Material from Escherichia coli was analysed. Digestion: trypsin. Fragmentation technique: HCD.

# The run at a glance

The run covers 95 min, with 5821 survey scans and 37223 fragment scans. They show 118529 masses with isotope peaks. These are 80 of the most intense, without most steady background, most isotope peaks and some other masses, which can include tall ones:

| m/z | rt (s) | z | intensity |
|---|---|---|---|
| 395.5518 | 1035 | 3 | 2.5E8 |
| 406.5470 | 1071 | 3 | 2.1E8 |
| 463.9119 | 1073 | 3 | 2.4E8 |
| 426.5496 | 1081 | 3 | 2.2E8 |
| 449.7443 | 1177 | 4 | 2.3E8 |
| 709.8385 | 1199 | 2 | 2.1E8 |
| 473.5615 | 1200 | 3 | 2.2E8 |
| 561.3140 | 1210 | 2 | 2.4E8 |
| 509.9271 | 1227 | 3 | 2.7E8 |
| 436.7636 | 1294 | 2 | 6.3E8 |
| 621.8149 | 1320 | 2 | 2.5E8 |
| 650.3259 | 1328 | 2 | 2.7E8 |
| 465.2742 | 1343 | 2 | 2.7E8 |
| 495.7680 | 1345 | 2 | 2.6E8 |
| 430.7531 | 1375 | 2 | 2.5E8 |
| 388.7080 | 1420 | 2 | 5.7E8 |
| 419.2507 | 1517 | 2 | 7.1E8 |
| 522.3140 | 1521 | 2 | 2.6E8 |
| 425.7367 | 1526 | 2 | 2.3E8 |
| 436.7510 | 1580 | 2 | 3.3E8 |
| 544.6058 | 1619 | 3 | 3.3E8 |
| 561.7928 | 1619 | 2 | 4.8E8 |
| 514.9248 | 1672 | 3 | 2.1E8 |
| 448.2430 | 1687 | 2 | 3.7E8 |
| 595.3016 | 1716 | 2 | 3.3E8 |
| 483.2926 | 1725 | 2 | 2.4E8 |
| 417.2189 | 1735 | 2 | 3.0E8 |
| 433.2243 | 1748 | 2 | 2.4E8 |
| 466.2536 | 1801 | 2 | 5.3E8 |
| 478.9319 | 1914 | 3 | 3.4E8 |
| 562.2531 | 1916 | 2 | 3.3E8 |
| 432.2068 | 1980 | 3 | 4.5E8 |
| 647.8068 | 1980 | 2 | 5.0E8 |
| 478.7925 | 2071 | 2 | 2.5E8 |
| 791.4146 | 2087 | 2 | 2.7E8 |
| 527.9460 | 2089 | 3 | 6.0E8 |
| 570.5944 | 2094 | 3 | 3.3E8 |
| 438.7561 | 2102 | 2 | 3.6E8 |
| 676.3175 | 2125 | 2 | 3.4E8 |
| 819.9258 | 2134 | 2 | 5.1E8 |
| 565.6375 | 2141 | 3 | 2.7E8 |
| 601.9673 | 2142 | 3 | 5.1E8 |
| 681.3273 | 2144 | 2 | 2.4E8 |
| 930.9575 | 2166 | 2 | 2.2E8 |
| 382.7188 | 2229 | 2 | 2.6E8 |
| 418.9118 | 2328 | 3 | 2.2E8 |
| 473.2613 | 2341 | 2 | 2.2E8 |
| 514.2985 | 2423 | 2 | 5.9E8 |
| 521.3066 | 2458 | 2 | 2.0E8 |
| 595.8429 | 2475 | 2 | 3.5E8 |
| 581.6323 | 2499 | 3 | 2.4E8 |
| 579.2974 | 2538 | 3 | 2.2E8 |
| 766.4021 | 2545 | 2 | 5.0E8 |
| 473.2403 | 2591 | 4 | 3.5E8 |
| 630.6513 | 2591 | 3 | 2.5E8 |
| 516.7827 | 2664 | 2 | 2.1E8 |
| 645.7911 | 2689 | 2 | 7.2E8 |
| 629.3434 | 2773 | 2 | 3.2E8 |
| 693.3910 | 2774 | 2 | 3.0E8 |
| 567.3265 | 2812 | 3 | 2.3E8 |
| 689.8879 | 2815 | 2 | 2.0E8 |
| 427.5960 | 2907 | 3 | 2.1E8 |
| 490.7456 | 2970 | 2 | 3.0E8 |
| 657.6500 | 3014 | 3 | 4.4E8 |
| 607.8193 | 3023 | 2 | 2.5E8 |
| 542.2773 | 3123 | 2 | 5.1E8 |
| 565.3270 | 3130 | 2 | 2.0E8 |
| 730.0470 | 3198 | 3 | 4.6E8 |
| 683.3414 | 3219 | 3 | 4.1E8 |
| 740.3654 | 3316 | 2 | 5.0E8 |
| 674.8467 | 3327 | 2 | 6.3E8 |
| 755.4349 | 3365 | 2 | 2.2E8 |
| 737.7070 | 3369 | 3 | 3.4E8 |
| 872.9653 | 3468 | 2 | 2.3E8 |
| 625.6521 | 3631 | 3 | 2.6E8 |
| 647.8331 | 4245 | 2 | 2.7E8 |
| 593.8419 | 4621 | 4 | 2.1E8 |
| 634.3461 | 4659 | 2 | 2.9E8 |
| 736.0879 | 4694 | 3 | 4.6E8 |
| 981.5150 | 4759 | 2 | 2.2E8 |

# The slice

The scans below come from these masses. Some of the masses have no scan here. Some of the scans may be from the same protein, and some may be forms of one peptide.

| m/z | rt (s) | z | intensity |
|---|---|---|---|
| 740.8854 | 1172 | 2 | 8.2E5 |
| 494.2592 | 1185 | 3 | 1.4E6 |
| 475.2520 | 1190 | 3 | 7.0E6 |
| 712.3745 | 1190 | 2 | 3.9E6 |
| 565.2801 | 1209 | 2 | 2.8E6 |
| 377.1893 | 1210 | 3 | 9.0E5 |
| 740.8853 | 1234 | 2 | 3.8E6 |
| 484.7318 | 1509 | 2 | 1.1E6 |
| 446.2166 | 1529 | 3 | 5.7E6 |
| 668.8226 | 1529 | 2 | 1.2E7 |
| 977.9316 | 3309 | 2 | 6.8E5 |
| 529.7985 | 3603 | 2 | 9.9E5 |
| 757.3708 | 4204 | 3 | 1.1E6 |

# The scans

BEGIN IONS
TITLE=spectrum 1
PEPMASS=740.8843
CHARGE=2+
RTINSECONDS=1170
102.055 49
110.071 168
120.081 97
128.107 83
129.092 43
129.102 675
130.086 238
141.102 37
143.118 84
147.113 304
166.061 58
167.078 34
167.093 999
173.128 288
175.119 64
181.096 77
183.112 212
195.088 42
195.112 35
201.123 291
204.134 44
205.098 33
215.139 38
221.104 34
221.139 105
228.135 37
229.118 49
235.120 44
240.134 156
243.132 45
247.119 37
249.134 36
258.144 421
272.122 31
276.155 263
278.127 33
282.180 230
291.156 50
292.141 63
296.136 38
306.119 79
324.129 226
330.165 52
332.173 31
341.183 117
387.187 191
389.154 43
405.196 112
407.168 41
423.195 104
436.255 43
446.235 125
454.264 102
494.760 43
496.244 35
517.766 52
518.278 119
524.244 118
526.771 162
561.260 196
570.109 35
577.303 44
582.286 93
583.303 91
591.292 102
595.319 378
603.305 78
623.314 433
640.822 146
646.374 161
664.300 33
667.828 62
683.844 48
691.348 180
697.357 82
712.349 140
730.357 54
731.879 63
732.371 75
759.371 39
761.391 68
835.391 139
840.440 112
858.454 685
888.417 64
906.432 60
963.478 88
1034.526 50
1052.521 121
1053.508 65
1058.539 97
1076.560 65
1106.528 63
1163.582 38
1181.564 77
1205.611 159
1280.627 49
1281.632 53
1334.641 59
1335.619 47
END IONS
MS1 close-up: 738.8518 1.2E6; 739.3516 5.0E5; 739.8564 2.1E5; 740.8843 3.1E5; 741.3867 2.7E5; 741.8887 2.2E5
ID: VTVEH(cam)PDKLEEK (0.75); or none of these (0.25)
Protein: Maltose/maltodextrin-binding periplasmic protein (malE, P0AEY0), if the peptide is right
Ion assignments:
147.113 y1
276.155 y2
405.196 y3
518.278 y4
646.374 y5
761.391 y6
858.454 y7
1052.521 y8
526.771 y8²⁺
1181.564 y9
591.292 y9²⁺
1280.627 y10
640.822 y10²⁺
691.348 y11²⁺
201.123 b2
623.314 b5
835.391 b7
963.478 b8
1076.560 b9
1205.611 b10
603.305 b10²⁺
1334.641 b11
667.828 b11²⁺
129.102 y1-H2O
130.086 y1-NH3
258.144 y2-H2O
387.187 y3-H2O
840.440 y7-H2O
1034.526 y8-H2O
517.766 y8-H2O²⁺
1163.582 y9-H2O
582.286 y9-H2O²⁺
183.112 b2-H2O
282.180 b3-H2O
1058.539 b9-H2O
173.128 a2
595.319 a5
731.879 prec-H2O²⁺
732.371 prec-NH3²⁺
215.139 internal-LE-CO
229.118 internal-VE
243.132 internal-LE
292.141 internal-H(cam)P
296.136 internal-EH(cam)-CO
306.119 internal-EH(cam)-H2O
324.129 internal-EH(cam)
330.165 internal-TVE
341.183 internal-PDK
407.168 internal-H(cam)PD
423.195 internal-VEH(cam)
454.264 internal-PDKL
524.244 internal-TVEH(cam)
583.303 internal-PDKLE
712.349 internal-PDKLEE
102.055 Imm-E
110.071 Imm-H
1281.632 y10 13C

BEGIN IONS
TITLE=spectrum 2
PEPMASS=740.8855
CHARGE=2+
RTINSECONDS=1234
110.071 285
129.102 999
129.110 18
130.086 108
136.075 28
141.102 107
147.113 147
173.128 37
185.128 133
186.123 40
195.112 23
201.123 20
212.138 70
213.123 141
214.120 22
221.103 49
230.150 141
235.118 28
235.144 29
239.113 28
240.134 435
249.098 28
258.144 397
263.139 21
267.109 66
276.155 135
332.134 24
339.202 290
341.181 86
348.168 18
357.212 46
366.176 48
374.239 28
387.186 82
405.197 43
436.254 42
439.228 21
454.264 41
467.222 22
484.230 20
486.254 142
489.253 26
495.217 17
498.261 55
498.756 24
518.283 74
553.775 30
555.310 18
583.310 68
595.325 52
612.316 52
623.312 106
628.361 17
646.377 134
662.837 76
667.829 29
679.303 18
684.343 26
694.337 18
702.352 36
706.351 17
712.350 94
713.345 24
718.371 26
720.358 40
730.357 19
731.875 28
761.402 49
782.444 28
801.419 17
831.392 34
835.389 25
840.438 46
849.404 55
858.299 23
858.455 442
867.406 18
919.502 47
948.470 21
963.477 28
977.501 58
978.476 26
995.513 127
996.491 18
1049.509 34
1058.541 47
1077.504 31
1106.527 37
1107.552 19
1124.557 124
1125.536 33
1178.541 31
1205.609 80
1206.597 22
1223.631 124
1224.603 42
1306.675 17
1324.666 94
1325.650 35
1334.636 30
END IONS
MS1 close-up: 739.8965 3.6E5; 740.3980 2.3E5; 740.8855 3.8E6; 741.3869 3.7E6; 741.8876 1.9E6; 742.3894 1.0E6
ID: (cam)-VTVEHPDKLEEK (0.85); or none of these (0.15)
Protein: Maltose/maltodextrin-binding periplasmic protein (malE, P0AEY0)
Ion assignments:
147.113 y1
276.155 y2
405.197 y3
518.283 y4
646.377 y5
761.402 y6
858.455 y7
995.513 y8
498.261 y8²⁺
1124.557 y9
1223.631 y10
612.316 y10²⁺
1324.666 y11
662.837 y11²⁺
258.144 b2
357.212 b3
486.254 b4
623.312 b5
720.358 b6
835.389 b7
963.477 b8
1205.609 b10
1334.636 b11
667.829 b11²⁺
130.086 y1-NH3
387.186 y3-H2O
628.361 y5-H2O
840.438 y7-H2O
977.501 y8-H2O
978.476 y8-NH3
489.253 y8-H2O²⁺
1106.527 y9-H2O
553.775 y9-H2O²⁺
1206.597 y10-NH3
1306.675 y11-H2O
240.134 b2-H2O
339.202 b3-H2O
702.352 b6-H2O
129.102 a1
230.150 a2
731.875 prec-H2O²⁺
173.128 internal-TV-CO
201.123 internal-TV
235.118 internal-HP
239.113 internal-EH-CO
249.098 internal-EH-H2O
267.109 internal-EH
341.181 internal-PDK
348.168 internal-VEH-H2O
366.176 internal-VEH
454.264 internal-PDKL
467.222 internal-TVEH
583.310 internal-PDKLE
712.350 internal-PDKLEE
110.071 Imm-H

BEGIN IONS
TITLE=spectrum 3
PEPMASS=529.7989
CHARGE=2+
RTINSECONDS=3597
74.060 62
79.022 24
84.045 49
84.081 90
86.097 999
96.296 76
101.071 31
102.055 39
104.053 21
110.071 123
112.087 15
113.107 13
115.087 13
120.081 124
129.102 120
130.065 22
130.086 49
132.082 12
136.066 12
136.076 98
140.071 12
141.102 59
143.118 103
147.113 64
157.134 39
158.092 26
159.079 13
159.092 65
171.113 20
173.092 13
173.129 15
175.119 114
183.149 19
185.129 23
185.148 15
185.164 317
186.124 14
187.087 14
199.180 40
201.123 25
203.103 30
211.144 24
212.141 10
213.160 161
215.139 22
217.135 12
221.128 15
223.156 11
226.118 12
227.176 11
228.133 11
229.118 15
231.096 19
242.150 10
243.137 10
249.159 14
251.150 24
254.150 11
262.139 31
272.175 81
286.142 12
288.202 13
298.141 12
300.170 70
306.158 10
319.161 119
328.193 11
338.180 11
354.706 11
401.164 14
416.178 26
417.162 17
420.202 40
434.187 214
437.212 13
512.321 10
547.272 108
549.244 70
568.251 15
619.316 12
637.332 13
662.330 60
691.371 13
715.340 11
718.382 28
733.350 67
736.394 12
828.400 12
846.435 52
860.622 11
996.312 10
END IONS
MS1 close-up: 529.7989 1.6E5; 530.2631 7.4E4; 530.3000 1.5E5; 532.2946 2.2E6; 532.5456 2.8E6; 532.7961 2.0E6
ID: LVIWIN(deam)GDK (0.99)
Protein: Maltose/maltodextrin-binding periplasmic protein (malE, P0AEY0)
Ion assignments:
147.113 y1
262.139 y2
319.161 y3
434.187 y4
547.272 y5
733.350 y6
846.435 y7
213.160 b2
512.321 b4
129.102 y1-H2O
130.086 y1-NH3
416.178 y4-H2O
417.162 y4-NH3
715.340 y6-H2O
185.164 a2
201.123 internal-IN(deam)-CO
229.118 internal-IN(deam)
272.175 internal-IW-CO
286.142 internal-IN(deam)G
300.170 internal-IW
401.164 internal-IN(deam)GD
84.081 Imm-K-NH3
86.097 Imm-L/I
159.092 Imm-W

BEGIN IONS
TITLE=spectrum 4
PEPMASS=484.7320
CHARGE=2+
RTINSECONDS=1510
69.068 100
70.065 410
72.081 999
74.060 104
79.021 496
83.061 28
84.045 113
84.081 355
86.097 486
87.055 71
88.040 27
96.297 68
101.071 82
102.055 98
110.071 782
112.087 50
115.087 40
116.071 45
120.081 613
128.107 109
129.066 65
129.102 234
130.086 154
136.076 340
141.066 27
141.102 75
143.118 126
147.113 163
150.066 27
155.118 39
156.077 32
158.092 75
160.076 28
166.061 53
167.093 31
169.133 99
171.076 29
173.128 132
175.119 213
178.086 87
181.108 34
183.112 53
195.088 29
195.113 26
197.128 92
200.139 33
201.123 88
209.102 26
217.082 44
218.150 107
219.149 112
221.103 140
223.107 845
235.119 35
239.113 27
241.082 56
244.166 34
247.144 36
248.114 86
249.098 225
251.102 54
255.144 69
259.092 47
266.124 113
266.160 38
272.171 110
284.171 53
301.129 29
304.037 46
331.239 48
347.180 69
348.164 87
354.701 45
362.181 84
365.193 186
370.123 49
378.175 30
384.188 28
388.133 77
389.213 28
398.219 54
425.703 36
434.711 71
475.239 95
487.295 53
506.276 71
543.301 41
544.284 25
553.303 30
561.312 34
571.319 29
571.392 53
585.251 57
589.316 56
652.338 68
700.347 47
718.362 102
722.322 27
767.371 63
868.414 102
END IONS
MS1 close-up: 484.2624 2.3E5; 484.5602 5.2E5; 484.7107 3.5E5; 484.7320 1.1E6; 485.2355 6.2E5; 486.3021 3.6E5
ID: SYEEELAK (0.99)
Protein: Maltose/maltodextrin-binding periplasmic protein (malE, P0AEY0)
Ion assignments:
147.113 y1
218.150 y2
589.316 y5
718.362 y6
251.102 b2
129.102 y1-H2O
130.086 y1-NH3
200.139 y2-H2O
201.123 y2-NH3
700.347 y6-H2O
223.107 a2
370.123 internal-EEE-H2O
388.133 internal-EEE
84.045 Imm-E-H2O
84.081 Imm-K-NH3
86.097 Imm-L/I
102.055 Imm-E
136.076 Imm-Y

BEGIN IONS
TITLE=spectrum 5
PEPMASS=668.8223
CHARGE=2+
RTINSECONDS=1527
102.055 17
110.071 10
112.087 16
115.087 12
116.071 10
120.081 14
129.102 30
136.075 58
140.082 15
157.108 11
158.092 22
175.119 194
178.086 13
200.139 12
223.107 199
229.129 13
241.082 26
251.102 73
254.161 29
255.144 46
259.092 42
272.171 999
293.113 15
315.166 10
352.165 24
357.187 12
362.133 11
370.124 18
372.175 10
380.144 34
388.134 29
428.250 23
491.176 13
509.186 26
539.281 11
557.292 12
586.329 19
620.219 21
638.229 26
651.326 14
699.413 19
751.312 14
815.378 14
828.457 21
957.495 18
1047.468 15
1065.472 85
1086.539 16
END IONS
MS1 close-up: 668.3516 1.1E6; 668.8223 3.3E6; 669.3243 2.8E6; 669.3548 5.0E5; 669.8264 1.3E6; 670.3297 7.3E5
Against scan 4, this peptide measures about 368.18 Da heavier. Shared peaks include scan 4's b2. Shifted by that mass: that scan's y2 to 586.329 (y5 here), y5 to 957.495 (y8 here), y6 to 1086.539 (y9 here).
ID: SYEEELAKDPR (0.99)
Protein: Maltose/maltodextrin-binding periplasmic protein (malE, P0AEY0)
Ion assignments:
175.119 y1
272.171 y2
586.329 y5
699.413 y6
828.457 y7
957.495 y8
1086.539 y9
251.102 b2
380.144 b3
509.186 b4
638.229 b5
751.312 b6
1065.472 b9
157.108 y1-H2O
158.092 y1-NH3
254.161 y2-H2O
255.144 y2-NH3
362.133 b3-H2O
491.176 b4-H2O
620.219 b5-H2O
1047.468 b9-H2O
223.107 a2
200.139 internal-AK
241.082 internal-EE-H2O
259.092 internal-EE
293.113 internal-YE
315.166 internal-AKD
370.124 internal-EEE-H2O
372.175 internal-EEL
388.134 internal-EEE
428.250 internal-LAKD
102.055 Imm-E
112.087 Imm-R-NH3
136.075 Imm-Y

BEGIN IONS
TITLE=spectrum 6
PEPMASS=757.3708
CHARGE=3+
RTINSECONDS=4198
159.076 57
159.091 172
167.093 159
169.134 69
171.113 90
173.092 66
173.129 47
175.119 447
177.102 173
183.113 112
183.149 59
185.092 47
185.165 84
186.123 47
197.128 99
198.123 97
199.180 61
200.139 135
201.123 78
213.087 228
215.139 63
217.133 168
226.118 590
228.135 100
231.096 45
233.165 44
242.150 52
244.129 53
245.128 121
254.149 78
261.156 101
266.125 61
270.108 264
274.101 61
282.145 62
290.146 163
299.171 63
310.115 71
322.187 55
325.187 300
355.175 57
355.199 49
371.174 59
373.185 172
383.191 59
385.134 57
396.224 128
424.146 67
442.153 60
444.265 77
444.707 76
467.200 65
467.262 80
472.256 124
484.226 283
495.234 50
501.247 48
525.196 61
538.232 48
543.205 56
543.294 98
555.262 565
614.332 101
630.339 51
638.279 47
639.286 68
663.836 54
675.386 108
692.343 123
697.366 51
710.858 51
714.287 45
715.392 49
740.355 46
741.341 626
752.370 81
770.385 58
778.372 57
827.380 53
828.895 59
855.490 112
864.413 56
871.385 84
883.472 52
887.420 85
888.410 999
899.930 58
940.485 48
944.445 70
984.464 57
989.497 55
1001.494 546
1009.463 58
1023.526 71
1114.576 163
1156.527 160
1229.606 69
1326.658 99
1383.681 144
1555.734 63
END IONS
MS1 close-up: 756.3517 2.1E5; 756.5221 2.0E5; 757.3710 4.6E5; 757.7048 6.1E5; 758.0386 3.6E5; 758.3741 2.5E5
ID: FPQVAATGDGPDIIFWAH(cam)DR (0.90)
Protein: Maltose/maltodextrin-binding periplasmic protein (malE, P0AEY0)
Ion assignments:
175.119 y1
290.146 y2
484.226 y3
555.262 y4
741.341 y5
371.174 y5²⁺
888.410 y6
444.707 y6²⁺
1001.494 y7
501.247 y7²⁺
1114.576 y8
1229.606 y9
1326.658 y10
663.836 y10²⁺
1383.681 y11
692.343 y11²⁺
1555.734 y13
778.372 y13²⁺
828.895 y14²⁺
864.413 y15²⁺
899.930 y16²⁺
245.128 b2
373.185 b3
472.256 b4
543.294 b5
614.332 b6
887.420 b9
944.445 b10
1156.527 b12
467.200 y3-NH3
538.232 y4-NH3
871.385 y6-NH3
984.464 y7-NH3
355.175 b3-H2O
697.366 b7-H2O
217.133 a2
159.076 internal-TG
171.113 internal-VA
173.092 internal-AT
185.092 internal-PD-CO
198.123 internal-PQ-CO
200.139 internal-QV-CO
213.087 internal-PD
226.118 internal-PQ
228.135 internal-QV
242.150 internal-VAA
244.129 internal-AAT
266.125 internal-AH(cam)
270.108 internal-DGP
274.101 internal-TGD
299.171 internal-QVA
310.115 internal-H(cam)D
325.187 internal-PQV
383.191 internal-GPDI
385.134 internal-DGPD
396.224 internal-PQVA
467.262 internal-PQVAA
159.091 Imm-W

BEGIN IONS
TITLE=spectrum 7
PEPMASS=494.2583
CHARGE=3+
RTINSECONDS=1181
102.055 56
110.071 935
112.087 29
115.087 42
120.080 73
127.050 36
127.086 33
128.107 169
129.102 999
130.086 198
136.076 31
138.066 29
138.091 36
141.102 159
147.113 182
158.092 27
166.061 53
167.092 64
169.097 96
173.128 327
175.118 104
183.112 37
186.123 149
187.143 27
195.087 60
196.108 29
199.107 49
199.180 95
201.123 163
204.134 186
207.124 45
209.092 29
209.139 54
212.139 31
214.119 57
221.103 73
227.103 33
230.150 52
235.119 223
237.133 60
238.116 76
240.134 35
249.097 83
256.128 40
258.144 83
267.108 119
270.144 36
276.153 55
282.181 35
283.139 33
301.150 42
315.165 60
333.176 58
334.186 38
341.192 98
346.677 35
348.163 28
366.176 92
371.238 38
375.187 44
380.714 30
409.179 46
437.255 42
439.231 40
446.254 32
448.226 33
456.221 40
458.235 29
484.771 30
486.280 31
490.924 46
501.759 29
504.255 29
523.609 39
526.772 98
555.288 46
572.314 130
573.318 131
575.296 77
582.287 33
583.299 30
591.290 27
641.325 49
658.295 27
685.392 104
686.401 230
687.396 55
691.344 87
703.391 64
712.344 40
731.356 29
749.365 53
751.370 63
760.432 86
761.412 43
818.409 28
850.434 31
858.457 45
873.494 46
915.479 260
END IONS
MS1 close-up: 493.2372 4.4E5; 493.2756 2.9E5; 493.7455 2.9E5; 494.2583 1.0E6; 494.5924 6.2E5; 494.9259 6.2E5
ID: VTVEHPDKLEE(cam)K (0.45); or VTVEHPDKLE(cam)EK (0.25); or none of these (0.30)
Localization is not certain.
Protein: Maltose/maltodextrin-binding periplasmic protein (malE, P0AEY0), if the peptide is right
Ion assignments under the best match:
147.113 y1
333.176 y2
167.092 y2²⁺
575.296 y4
703.391 y5
818.409 y6
915.479 y7
458.235 y7²⁺
526.772 y8²⁺
591.290 y9²⁺
691.344 y11²⁺
201.123 b2
129.102 y1-H2O
130.086 y1-NH3
315.165 y2-H2O
685.392 y5-H2O
582.287 y9-H2O²⁺
183.112 b2-H2O
282.181 b3-H2O
501.759 b9-NH3²⁺
173.128 a2
348.163 internal-VEH-H2O
366.176 internal-VEH
102.055 Imm-E
110.071 Imm-H

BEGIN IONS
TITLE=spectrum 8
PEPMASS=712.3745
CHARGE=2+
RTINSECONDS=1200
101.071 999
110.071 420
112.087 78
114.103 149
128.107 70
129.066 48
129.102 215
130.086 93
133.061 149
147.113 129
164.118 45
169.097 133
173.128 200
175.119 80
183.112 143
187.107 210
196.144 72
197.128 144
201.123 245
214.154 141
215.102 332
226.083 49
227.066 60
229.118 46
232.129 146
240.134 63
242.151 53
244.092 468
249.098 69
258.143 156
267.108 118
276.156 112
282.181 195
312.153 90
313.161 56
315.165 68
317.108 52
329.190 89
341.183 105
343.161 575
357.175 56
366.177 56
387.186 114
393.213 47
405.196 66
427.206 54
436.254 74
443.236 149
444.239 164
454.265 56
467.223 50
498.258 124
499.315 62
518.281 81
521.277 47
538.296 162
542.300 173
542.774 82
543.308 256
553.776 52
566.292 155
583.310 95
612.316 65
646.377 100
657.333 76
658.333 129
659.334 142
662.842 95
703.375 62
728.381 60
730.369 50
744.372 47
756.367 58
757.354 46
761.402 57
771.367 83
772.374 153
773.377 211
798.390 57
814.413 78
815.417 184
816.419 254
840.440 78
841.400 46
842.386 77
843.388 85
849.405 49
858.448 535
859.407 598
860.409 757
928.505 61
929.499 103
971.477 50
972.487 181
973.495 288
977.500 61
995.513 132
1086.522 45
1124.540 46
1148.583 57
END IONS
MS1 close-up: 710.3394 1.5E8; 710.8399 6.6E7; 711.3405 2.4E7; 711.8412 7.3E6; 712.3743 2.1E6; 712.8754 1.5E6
Against scan 2, this peptide measures about 57.02 Da lighter. Shared peaks include that scan's y4, y5, y6, y7, y8, y8²⁺, y10²⁺ and y11²⁺. Shifted by that mass: that scan's b2 to 201.123, b5 to 566.292, b10 to 1148.583.
ID: VTVEHPDKLEEK (0.99)
Protein: Maltose/maltodextrin-binding periplasmic protein (malE, P0AEY0)
Ion assignments:
147.113 y1
276.156 y2
405.196 y3
518.281 y4
646.377 y5
761.402 y6
858.448 y7
995.513 y8
498.258 y8²⁺
612.316 y10²⁺
662.842 y11²⁺
201.123 b2
566.292 b5
1148.583 b10
129.102 y1-H2O
130.086 y1-NH3
258.143 y2-H2O
387.186 y3-H2O
744.372 y6-NH3
840.440 y7-H2O
977.500 y8-H2O
553.776 y9-H2O²⁺
183.112 b2-H2O
282.181 b3-H2O
173.128 a2
538.296 a5
703.375 prec-H2O²⁺
341.183 internal-PDK
366.177 internal-VEH
454.265 internal-PDKL
467.223 internal-TVEH
583.310 internal-PDKLE
110.071 Imm-H

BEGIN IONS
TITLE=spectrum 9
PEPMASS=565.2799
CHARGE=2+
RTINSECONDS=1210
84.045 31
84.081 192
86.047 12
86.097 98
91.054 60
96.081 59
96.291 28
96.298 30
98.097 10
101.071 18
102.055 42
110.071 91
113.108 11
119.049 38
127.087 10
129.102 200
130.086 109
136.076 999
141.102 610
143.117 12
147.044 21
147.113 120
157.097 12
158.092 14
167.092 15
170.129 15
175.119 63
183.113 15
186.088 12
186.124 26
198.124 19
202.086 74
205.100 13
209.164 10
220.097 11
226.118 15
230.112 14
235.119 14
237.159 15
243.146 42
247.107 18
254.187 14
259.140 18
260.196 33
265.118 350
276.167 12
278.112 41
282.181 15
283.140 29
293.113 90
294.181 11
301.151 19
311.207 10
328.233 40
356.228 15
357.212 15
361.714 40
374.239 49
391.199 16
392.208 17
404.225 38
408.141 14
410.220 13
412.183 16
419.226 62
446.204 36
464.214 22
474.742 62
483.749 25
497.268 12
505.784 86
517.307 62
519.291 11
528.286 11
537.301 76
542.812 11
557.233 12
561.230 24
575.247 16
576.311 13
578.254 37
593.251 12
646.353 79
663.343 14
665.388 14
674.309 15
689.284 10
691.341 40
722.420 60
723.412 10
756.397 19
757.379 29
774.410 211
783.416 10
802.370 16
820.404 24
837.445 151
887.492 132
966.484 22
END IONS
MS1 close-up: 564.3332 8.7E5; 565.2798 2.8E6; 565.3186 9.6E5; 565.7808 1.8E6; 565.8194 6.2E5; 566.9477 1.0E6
ID: YENGKYDIK (0.98)
Protein: Maltose/maltodextrin-binding periplasmic protein (malE, P0AEY0)
Ion assignments:
147.113 y1
260.196 y2
723.412 y6
837.445 y7
419.226 y7²⁺
966.484 y8
483.749 y8²⁺
293.113 b2
129.102 y1-H2O
130.086 y1-NH3
357.212 y3-H2O
410.220 y7-H2O²⁺
474.742 y8-H2O²⁺
575.247 b5-NH3
265.118 a2
464.214 internal-GKYD
84.045 Imm-E-H2O
84.081 Imm-K-NH3
86.097 Imm-L/I
102.055 Imm-E
136.076 Imm-Y

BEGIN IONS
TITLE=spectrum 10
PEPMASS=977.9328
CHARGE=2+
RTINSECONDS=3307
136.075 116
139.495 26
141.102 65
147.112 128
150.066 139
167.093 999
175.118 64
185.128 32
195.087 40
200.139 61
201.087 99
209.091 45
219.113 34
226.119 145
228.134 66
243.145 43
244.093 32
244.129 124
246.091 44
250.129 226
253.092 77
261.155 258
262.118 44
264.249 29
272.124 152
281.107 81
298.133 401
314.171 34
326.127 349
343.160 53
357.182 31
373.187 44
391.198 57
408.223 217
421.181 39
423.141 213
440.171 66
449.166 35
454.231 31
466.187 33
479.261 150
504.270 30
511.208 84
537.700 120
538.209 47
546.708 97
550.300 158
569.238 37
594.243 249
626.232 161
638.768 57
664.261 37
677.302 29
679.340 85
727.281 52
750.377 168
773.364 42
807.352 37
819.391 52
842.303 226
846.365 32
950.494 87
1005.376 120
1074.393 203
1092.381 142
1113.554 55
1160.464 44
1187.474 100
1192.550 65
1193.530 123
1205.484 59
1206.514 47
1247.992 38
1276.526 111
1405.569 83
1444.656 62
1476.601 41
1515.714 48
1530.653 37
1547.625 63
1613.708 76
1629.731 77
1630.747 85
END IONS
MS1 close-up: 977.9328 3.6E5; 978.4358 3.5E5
ID: H(cam)MNADTDYSIAEAAFNK (0.70); or (cam)-HMNADTDYSIAEAAFNK (0.20)
Localization is not certain.
Protein: Maltose/maltodextrin-binding periplasmic protein (malE, P0AEY0)
Ion assignments under the best match:
147.112 y1
261.155 y2
408.223 y3
479.261 y4
550.300 y5
679.340 y6
750.377 y7
950.494 y9
1113.554 y10
1444.656 y13
1629.731 y15
326.127 b2
440.171 b3
511.208 b4
626.232 b5
727.281 b6
842.303 b7
1005.376 b8
546.708 b9²⁺
1205.484 b10
1276.526 b11
638.768 b11²⁺
1405.569 b12
1476.601 b13
1547.625 b14
243.145 y2-H2O
244.129 y2-NH3
391.198 y3-NH3
423.141 b3-NH3
1074.393 b9-H2O
537.700 b9-H2O²⁺
1187.474 b10-H2O
594.243 b10-H2O²⁺
167.093 a1
298.133 a2
185.128 internal-IA
201.087 internal-AE
219.113 internal-AF
246.091 internal-MN
262.118 internal-FN
272.124 internal-AEA
314.171 internal-IAE
343.160 internal-AEAA
136.075 Imm-Y
1630.747 y15 13C

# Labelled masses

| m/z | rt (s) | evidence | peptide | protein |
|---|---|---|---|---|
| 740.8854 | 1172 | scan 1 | VTVEH(cam)PDKLEEK (uncertain) | malE, if the peptide is right |
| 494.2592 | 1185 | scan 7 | VTVEHPDKLEE(cam)K (only a guess) | malE, if the peptide is right |
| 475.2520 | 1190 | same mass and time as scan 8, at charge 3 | VTVEHPDKLEEK | malE |
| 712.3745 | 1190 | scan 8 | VTVEHPDKLEEK | malE |
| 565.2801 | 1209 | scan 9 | YENGKYDIK | malE |
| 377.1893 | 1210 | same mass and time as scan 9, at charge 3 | YENGKYDIK | malE |
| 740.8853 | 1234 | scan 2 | (cam)-VTVEHPDKLEEK | malE |
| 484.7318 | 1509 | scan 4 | SYEEELAK | malE |
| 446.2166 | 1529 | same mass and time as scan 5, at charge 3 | SYEEELAKDPR | malE |
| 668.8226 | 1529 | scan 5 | SYEEELAKDPR | malE |
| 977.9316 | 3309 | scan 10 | H(cam)MNADTDYSIAEAAFNK (site uncertain) | malE |
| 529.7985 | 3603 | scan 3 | LVIWIN(deam)GDK | malE |
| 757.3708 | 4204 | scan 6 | FPQVAATGDGPDIIFWAH(cam)DR | malE |

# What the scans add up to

- Scans 2, 3, 4, 5, 6, 8, 9 and 10: 7 peptides of Maltose/maltodextrin-binding periplasmic protein (malE, P0AEY0). These scans cover residues 33-41, 61-92, 197-205, 229-245 and 332-342 of its 396 residues. Scans 1 and 7 may belong here too.